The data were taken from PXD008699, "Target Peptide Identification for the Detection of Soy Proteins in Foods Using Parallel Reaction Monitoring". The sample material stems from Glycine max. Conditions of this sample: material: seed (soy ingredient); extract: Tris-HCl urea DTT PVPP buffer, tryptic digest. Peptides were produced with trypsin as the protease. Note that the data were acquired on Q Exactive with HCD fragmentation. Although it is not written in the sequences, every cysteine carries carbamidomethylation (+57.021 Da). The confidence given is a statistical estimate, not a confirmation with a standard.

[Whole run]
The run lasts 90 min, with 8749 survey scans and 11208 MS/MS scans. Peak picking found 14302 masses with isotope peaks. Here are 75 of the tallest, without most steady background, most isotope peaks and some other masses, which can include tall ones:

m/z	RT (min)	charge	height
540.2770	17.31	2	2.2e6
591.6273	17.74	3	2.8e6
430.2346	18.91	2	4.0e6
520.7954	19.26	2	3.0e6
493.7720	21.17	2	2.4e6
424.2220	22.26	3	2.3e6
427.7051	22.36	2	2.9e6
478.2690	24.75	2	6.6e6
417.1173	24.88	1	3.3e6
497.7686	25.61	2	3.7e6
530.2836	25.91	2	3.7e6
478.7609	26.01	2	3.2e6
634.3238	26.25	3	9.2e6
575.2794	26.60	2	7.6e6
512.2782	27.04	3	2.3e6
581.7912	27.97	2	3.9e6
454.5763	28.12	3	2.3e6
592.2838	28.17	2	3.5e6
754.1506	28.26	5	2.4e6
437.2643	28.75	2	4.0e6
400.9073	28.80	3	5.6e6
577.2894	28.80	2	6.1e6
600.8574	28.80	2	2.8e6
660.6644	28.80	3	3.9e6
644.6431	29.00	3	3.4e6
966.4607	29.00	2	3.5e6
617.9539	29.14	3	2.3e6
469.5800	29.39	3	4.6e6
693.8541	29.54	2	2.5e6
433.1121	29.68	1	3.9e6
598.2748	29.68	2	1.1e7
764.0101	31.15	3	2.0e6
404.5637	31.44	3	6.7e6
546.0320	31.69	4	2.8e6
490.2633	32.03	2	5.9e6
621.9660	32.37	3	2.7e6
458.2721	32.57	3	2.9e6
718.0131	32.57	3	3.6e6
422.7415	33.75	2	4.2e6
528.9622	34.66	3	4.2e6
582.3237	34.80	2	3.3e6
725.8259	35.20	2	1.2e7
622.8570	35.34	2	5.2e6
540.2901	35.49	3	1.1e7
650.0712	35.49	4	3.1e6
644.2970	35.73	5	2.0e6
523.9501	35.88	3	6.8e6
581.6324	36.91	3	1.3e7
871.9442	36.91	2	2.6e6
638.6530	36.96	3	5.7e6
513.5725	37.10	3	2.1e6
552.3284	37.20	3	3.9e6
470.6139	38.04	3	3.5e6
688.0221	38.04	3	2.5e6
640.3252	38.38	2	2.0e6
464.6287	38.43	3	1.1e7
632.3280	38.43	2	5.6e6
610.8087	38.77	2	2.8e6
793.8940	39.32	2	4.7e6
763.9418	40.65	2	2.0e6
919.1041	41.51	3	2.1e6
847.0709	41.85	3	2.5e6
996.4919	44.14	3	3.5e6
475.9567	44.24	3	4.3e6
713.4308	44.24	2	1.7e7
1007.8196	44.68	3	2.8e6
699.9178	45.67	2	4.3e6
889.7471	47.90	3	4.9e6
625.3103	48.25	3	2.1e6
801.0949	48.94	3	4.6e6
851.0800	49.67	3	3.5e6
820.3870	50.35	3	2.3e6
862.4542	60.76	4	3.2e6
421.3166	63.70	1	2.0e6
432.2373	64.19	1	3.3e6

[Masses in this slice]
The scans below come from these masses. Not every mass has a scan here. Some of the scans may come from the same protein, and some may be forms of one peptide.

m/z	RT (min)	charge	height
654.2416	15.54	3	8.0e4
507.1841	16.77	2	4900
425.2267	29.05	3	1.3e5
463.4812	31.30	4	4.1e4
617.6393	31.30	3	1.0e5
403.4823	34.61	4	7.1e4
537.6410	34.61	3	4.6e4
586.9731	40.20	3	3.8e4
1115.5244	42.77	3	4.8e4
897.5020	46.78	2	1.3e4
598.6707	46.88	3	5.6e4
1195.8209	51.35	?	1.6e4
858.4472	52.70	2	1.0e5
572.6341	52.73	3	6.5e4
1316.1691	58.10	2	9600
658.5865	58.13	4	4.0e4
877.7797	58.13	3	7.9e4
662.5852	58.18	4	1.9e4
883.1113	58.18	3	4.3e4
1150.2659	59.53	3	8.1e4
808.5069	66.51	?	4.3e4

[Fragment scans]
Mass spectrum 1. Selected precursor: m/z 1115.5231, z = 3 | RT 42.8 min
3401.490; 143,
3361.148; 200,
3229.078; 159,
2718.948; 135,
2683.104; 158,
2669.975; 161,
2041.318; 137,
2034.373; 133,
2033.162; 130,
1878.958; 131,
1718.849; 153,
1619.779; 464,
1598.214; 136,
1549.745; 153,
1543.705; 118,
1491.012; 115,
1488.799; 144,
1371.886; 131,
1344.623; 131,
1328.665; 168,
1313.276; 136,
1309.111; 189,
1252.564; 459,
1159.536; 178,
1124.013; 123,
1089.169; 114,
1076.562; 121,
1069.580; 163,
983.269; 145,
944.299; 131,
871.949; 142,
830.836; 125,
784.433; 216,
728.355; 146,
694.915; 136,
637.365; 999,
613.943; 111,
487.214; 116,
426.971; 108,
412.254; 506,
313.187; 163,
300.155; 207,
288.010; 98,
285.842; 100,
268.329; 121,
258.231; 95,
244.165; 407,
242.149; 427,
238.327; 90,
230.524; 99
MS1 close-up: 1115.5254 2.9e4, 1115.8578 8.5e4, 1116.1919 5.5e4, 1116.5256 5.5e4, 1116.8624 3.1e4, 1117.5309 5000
Assignment: GAIADTQAIADACSSGHVAGYSGDVWFPQPAPK
Chance of being right: 0.90
Protein: Formate dehydrogenase, mitochondrial (LOC100794313, C6T9Z5)
Interpreted peaks: 242.15 is b3; 244.17 is y2; 300.16 is int(IAD); 313.19 is b4; 412.25 is y4; 637.37 is y6; 728.36 is b8; 784.43 is y7; 1069.58 is y9; 1124.01 is y21 2+; 1159.54 is y22 2+; 1252.56 is y24 2+; 1309.11 is y25 2+; 1328.67 is y12; 1344.62 is y26 2+; 1543.71 is y30-NH3 2+; 1619.78 is y15; 1718.85 is y16

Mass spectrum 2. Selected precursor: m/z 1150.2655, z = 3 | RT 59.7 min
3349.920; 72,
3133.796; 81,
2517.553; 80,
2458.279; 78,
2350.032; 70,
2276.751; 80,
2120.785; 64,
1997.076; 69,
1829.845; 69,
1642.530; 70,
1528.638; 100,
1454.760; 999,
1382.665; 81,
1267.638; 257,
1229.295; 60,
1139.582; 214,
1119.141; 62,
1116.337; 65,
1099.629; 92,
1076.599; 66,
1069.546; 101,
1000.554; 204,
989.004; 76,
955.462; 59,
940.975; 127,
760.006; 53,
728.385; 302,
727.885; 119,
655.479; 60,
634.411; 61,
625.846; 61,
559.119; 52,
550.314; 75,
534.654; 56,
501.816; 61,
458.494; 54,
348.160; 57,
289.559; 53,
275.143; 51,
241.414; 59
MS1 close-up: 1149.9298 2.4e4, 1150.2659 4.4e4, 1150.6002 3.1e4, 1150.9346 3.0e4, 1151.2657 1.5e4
Assignment: unidentified

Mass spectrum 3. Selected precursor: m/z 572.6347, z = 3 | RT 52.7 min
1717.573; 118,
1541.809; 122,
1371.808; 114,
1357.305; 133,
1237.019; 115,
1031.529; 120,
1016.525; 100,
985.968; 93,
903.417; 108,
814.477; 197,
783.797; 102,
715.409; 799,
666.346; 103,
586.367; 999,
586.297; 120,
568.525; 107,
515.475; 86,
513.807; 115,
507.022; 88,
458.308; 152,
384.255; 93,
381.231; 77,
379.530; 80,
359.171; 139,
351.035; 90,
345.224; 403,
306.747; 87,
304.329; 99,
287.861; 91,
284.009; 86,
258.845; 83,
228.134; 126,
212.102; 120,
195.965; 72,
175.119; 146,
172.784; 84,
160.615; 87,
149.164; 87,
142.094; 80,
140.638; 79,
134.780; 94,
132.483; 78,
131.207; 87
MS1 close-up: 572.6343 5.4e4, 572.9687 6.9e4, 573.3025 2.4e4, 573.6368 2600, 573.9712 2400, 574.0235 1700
Assignment: LNPNFVGCVEGALGIR
Chance of being right: 0.99
Protein: Formate dehydrogenase, mitochondrial (LOC100794313, C6T9Z5)
Interpreted peaks: 175.12 is y1; 212.10 is int(NP); 228.13 is b2; 345.22 is y3; 359.17 is int(PNF); 458.31 is y4; 586.30 is b5; 586.37 is y6; 715.41 is y7; 814.48 is y8; 1031.53 is y10

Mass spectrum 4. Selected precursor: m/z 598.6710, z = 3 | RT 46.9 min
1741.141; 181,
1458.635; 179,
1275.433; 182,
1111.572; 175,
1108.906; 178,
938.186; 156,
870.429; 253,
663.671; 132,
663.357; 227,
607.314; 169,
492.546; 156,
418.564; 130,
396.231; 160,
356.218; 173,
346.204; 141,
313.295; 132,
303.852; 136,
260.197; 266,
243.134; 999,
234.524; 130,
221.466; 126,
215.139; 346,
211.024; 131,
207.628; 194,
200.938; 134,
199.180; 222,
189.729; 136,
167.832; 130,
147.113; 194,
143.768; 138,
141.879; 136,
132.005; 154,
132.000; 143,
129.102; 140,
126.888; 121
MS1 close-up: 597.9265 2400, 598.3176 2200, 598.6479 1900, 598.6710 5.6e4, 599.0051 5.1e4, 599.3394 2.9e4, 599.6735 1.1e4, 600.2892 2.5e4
Assignment: LELLLTAGIGSDHVDLK
Chance of being right: 0.90
Protein: Formate dehydrogenase, mitochondrial (LOC100794313, C6T9Z5)
Interpreted peaks: 129.10 is y1-H2O; 147.11 is y1; 215.14 is a2; 243.13 is b2; 260.20 is y2; 356.22 is b3; 663.36 is y13 2+; 870.43 is y8; 1111.57 is y11

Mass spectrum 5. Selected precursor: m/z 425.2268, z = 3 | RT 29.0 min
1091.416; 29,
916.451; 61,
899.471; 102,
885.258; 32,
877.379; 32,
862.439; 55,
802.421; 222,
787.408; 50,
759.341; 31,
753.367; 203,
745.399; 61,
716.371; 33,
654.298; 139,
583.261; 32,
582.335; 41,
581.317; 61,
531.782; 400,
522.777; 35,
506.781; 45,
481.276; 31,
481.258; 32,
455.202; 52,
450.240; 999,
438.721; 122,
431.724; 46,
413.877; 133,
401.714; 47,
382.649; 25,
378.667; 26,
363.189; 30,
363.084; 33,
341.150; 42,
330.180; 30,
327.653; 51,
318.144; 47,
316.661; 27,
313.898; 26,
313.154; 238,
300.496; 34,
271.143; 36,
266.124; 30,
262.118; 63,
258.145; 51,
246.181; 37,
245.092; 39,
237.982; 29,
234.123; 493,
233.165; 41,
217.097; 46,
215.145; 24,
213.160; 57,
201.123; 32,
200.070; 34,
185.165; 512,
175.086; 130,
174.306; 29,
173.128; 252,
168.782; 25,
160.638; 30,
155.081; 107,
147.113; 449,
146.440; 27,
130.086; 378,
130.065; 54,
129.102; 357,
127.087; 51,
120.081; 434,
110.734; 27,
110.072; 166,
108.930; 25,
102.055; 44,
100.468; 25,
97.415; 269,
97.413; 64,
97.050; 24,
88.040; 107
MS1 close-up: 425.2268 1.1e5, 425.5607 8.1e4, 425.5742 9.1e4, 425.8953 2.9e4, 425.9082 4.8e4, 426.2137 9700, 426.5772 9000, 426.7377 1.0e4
Assignment: NFLPGYHQAVK
Chance of being right: 0.99
Protein: Formate dehydrogenase, mitochondrial (LOC100794313, C6T9Z5)
Interpreted peaks: 110.07 is immonium H; 120.08 is immonium F; 127.09 is int(PG-CO); 129.10 is y1-H2O; 130.09 is y1-NH3; 147.11 is y1; 155.08 is int(PG); 234.12 is a2; 245.09 is b2-NH3; 246.18 is y2; 262.12 is b2; 266.12 is int(HQ); 300.50 is y8 3+; 318.14 is int(PGY); 401.71 is y7 2+; 450.24 is y8 2+; 455.20 is int(PGYH); 506.78 is y9 2+; 582.34 is y5; 583.26 is int(PGYHQ); 654.30 is int(PGYHQA); 745.40 is y6; 802.42 is y7; 899.47 is y8

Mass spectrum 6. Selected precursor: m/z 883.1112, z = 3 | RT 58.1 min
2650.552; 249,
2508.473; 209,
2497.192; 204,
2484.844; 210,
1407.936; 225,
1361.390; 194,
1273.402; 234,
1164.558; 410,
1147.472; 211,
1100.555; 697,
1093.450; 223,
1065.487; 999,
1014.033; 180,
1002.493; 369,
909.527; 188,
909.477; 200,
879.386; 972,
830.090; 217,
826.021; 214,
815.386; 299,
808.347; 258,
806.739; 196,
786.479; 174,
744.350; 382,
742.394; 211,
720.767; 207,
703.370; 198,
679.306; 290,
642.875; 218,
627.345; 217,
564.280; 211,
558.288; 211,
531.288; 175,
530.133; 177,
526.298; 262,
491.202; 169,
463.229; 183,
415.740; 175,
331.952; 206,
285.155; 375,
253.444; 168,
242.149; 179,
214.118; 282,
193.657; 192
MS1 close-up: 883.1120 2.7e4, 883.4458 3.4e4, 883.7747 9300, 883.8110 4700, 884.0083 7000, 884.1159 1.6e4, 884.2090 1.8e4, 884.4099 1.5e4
Assignment: AAAAAGLTVAEVTGSNVVSVAEDELM(+15.99)R
Chance of being right: 0.90
Protein: Formate dehydrogenase, mitochondrial (LOC100794313, C6T9Z5)
Interpreted peaks: 214.12 is b3; 242.15 is int(AGL); 285.16 is b4; 526.30 is b7; 564.28 is y4; 627.35 is b8; 679.31 is y5; 744.35 is y6-CH4SO; 808.35 is y6; 815.39 is y7-CH4SO; 879.39 is y7; 1065.49 is y9; 1100.56 is y10-CH4SO; 1164.56 is y10

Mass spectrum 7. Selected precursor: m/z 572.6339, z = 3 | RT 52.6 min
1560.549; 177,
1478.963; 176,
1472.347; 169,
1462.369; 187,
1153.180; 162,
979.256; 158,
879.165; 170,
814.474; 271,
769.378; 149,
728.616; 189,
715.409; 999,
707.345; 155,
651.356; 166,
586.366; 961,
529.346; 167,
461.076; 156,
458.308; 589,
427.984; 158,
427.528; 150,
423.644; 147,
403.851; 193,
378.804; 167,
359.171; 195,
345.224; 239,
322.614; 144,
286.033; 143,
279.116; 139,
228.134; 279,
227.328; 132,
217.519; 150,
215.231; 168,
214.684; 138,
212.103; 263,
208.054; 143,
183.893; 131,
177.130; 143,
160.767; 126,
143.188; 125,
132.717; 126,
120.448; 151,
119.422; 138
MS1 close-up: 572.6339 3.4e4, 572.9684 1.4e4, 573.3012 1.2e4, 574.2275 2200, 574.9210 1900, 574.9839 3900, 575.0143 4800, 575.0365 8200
Same precursor as scan 3 and at about the same time. Shared peaks include scan 3's b2, y3, y4, y6, y7 and y8.
Assignment: LNPNFVGCVEGALGIR
Chance of being right: 0.90
Protein: Formate dehydrogenase, mitochondrial (LOC100794313, C6T9Z5)
Interpreted peaks: 228.13 is b2; 345.22 is y3; 359.17 is int(PNF); 458.31 is y4; 529.35 is y5; 586.37 is y6; 715.41 is y7; 814.47 is y8

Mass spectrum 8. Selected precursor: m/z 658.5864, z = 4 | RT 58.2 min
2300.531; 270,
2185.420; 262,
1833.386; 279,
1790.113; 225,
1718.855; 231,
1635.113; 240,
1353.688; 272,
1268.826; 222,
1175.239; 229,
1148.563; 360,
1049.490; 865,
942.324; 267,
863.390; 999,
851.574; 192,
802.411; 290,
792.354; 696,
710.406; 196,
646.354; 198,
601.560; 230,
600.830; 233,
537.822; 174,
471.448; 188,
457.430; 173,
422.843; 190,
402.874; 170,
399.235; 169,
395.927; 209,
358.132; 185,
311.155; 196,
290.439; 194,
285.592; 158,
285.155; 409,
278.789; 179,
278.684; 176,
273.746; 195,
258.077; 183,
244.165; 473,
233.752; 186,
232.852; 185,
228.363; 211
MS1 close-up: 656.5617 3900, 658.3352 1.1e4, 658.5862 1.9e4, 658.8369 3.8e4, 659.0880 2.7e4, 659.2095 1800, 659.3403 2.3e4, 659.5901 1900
Relative to scan 6, this peptide measures about 16.00 Da lighter. Shared peaks include that scan's b4. Moved by the same mass: that scan's y6 to 792.35, y7 to 863.39, y9 to 1049.49, y10 to 1148.56.
Assignment: AAAAAGLTVAEVTGSNVVSVAEDELMR
Chance of being right: 0.60
Protein: Formate dehydrogenase, mitochondrial (LOC100794313, C6T9Z5), if the peptide is right
Interpreted peaks: 285.16 is b4; 792.35 is y6; 863.39 is y7; 1049.49 is y9; 1148.56 is y10

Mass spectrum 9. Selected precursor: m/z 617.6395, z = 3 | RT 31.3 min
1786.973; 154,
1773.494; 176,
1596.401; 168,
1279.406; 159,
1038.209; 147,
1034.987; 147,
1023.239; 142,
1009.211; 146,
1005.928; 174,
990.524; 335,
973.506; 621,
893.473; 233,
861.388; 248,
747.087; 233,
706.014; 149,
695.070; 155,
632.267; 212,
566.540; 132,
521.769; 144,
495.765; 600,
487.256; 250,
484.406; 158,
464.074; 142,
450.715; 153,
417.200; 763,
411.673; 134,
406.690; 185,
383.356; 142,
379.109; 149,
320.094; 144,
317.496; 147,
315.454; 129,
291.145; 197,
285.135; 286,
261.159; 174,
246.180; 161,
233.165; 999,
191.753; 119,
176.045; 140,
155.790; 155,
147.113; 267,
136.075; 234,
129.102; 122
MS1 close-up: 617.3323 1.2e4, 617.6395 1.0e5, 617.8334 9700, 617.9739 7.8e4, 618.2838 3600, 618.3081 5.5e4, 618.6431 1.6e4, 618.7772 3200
Assignment: HFKGEDFPEQNYIVK
Chance of being right: 0.90
Protein: Formate dehydrogenase, mitochondrial (LOC100794313, C6T9Z5)
Interpreted peaks: 129.10 is y1-H2O; 136.08 is immonium Y; 147.11 is y1; 246.18 is y2; 285.14 is b2; 291.15 is b5-H2O 2+; 487.26 is y8-NH3 2+; 495.77 is y8 2+; 632.27 is int(PEQNY); 861.39 is b7; 893.47 is y7; 973.51 is y8-NH3; 990.52 is y8

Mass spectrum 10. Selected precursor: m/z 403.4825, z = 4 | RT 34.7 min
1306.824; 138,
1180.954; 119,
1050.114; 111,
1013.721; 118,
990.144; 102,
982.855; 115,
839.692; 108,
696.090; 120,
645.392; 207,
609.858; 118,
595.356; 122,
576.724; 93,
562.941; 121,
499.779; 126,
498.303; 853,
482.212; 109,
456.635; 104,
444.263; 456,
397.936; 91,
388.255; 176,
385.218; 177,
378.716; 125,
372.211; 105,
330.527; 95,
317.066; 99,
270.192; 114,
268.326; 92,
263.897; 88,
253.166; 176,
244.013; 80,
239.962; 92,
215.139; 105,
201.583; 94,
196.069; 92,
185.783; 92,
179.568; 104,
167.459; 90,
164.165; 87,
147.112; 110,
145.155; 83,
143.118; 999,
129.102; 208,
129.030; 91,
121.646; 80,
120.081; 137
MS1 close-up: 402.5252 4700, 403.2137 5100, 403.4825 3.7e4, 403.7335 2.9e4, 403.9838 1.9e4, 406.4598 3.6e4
Assignment: LRIDPELEKEIGAK
Chance of being right: 0.99
Protein: Formate dehydrogenase, mitochondrial (LOC100794313, C6T9Z5)
Interpreted peaks: 129.10 is y1-H2O; 147.11 is y1; 253.17 is b2-NH3; 270.19 is b2; 378.72 is y7-H2O 2+; 385.22 is int(RID); 388.26 is y4; 444.26 is y8 2+; 498.30 is b4; 499.78 is y9-H2O 2+; 595.36 is b5; 645.39 is y6

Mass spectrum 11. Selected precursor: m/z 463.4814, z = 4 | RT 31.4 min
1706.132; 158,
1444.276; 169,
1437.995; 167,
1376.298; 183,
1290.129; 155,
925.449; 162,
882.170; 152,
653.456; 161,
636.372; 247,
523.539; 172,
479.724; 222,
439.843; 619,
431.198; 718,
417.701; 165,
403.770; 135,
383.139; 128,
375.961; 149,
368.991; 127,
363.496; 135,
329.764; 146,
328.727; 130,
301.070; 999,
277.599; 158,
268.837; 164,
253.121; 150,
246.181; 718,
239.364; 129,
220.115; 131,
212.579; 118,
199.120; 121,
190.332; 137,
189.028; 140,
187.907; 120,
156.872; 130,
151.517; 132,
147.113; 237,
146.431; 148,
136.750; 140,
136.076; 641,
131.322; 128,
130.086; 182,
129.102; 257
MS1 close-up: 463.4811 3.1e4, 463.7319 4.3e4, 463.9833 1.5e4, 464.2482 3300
Assignment: HFKGEDFPEQNYIVK
Chance of being right: 0.90
Protein: Formate dehydrogenase, mitochondrial (LOC100794313, C6T9Z5)
Interpreted peaks: 129.10 is y1-H2O; 130.09 is y1-NH3; 136.08 is immonium Y; 147.11 is y1; 246.18 is y2; 431.20 is b7 2+; 479.72 is b8 2+; 636.37 is y5

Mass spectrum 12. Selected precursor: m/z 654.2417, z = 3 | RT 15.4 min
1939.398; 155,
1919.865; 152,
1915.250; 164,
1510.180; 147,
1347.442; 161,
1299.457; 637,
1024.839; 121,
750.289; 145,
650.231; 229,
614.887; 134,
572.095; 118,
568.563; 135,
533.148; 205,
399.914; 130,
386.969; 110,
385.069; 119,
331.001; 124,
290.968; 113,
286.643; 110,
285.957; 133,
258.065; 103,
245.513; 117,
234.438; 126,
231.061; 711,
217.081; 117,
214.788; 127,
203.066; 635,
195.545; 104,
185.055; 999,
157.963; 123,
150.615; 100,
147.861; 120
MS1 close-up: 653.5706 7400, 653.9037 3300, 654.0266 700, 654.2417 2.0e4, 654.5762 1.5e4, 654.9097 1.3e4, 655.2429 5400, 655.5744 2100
Assignment: DDESSKPCCDQCACTK
Chance of being right: 0.60
Protein: Bowman-Birk type proteinase inhibitor (P01055), if the peptide is right
Interpreted peaks: 203.07 is a2; 231.06 is b2; 533.15 is int(PCCD); 650.23 is y10 2+; 750.29 is y6-NH3; 1299.46 is y10

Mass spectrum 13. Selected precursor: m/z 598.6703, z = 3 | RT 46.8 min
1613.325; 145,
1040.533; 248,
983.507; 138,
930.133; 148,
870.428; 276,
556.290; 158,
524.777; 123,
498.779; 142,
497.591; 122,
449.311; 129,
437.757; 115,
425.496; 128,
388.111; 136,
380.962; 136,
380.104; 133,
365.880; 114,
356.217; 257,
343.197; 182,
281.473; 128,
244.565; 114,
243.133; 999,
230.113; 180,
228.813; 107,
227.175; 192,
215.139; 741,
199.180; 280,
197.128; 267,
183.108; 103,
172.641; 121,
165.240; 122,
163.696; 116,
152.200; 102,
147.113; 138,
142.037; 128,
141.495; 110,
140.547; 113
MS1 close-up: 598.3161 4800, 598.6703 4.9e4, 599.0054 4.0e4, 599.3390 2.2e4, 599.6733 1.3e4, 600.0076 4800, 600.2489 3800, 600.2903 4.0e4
Same precursor as scan 4 and at about the same time. Recurring here: that scan's b2, b3, y1 and y8.
Assignment: LELLLTAGIGSDHVDLK
Chance of being right: 0.90
Protein: Formate dehydrogenase, mitochondrial (LOC100794313, C6T9Z5)
Interpreted peaks: 147.11 is y1; 199.18 is int(LL-CO); 215.14 is a2; 227.18 is int(LL); 230.11 is int(TAG); 243.13 is b2; 343.20 is int(LTAG); 356.22 is b3; 556.29 is y11 2+; 870.43 is y8; 983.51 is y9; 1040.53 is y10

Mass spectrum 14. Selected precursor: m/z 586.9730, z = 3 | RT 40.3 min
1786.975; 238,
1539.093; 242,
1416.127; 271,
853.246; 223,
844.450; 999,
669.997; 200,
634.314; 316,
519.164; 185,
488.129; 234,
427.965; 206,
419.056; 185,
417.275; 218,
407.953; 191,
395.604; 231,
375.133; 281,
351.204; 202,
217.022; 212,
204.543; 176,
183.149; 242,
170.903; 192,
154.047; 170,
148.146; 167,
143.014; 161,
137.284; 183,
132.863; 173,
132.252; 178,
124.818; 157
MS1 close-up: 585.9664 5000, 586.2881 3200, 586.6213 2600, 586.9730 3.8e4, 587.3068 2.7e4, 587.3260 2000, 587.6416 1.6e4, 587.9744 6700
Assignment: CDVIVINTPLTEQTR
Chance of being right: 0.60
Protein: Formate dehydrogenase, mitochondrial (LOC100794313, C6T9Z5), if the peptide is right
Interpreted peaks: 375.13 is b3; 634.31 is y5; 844.45 is y7

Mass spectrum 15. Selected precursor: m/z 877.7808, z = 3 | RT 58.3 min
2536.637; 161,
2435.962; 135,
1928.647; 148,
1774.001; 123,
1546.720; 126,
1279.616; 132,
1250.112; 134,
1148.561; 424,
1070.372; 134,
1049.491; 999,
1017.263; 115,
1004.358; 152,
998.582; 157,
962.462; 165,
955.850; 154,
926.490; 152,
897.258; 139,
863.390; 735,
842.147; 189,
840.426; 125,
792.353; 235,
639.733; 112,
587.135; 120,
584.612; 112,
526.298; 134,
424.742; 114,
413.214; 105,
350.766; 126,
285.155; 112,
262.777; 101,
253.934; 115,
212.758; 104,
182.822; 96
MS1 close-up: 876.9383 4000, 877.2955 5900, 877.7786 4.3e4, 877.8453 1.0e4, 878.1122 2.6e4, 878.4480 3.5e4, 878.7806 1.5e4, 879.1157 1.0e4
Against scan 6, the neutral mass is about 15.99 Da lighter. Shared peaks include scan 6's b4 and b7. Moved by the same mass: that scan's y6 to 792.35, y7 to 863.39, y9 to 1049.49, y10 to 1148.56.
Assignment: AAAAAGLTVAEVTGSNVVSVAEDELMR
Chance of being right: 0.90
Protein: Formate dehydrogenase, mitochondrial (LOC100794313, C6T9Z5)
Interpreted peaks: 285.16 is b4; 413.21 is b6; 526.30 is b7; 792.35 is y6; 863.39 is y7; 926.49 is b11; 962.46 is y8; 1049.49 is y9; 1148.56 is y10

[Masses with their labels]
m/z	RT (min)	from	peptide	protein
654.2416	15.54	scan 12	DDESSKPCCDQCACTK (uncertain)	Bowman-Birk type proteinase inhibitor (P01055), if the peptide is right
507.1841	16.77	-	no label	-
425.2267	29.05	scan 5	NFLPGYHQAVK	Formate dehydrogenase, mitochondrial (C6T9Z5)
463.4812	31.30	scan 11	HFKGEDFPEQNYIVK	Formate dehydrogenase, mitochondrial (C6T9Z5)
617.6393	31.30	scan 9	HFKGEDFPEQNYIVK	Formate dehydrogenase, mitochondrial (C6T9Z5)
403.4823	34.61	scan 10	LRIDPELEKEIGAK	Formate dehydrogenase, mitochondrial (C6T9Z5)
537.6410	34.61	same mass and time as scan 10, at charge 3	LRIDPELEKEIGAK	Formate dehydrogenase, mitochondrial (C6T9Z5)
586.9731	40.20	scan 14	CDVIVINTPLTEQTR (uncertain)	Formate dehydrogenase, mitochondrial (C6T9Z5), if the peptide is right
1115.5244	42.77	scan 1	GAIADTQAIADACSSGHVAGYSGDVWFPQPAPK	Formate dehydrogenase, mitochondrial (C6T9Z5)
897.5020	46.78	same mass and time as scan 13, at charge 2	LELLLTAGIGSDHVDLK	Formate dehydrogenase, mitochondrial (C6T9Z5)
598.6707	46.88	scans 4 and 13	LELLLTAGIGSDHVDLK	Formate dehydrogenase, mitochondrial (C6T9Z5)
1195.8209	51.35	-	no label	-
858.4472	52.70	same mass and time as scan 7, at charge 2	LNPNFVGCVEGALGIR	Formate dehydrogenase, mitochondrial (C6T9Z5)
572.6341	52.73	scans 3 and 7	LNPNFVGCVEGALGIR	Formate dehydrogenase, mitochondrial (C6T9Z5)
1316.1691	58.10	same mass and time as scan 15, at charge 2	AAAAAGLTVAEVTGSNVVSVAEDELMR	Formate dehydrogenase, mitochondrial (C6T9Z5)
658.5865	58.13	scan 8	AAAAAGLTVAEVTGSNVVSVAEDELMR (uncertain)	Formate dehydrogenase, mitochondrial (C6T9Z5), if the peptide is right
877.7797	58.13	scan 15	AAAAAGLTVAEVTGSNVVSVAEDELMR	Formate dehydrogenase, mitochondrial (C6T9Z5)
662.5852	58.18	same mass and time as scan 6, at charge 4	AAAAAGLTVAEVTGSNVVSVAEDELM(+15.99)R	Formate dehydrogenase, mitochondrial (C6T9Z5)
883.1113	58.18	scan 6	AAAAAGLTVAEVTGSNVVSVAEDELM(+15.99)R	Formate dehydrogenase, mitochondrial (C6T9Z5)
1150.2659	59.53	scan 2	no label	-
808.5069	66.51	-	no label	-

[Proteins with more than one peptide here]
- Scans 1, 3, 4, 5, 6, 7, 9, 10, 11, 13 and 15: 7 peptides of Formate dehydrogenase, mitochondrial (LOC100794313, C6T9Z5). These scans cover residues 55-70, 124-167, 174-184, 233-246, 295-327 and 365-379 of its 388 residues. Scans 8 and 14 may belong here too.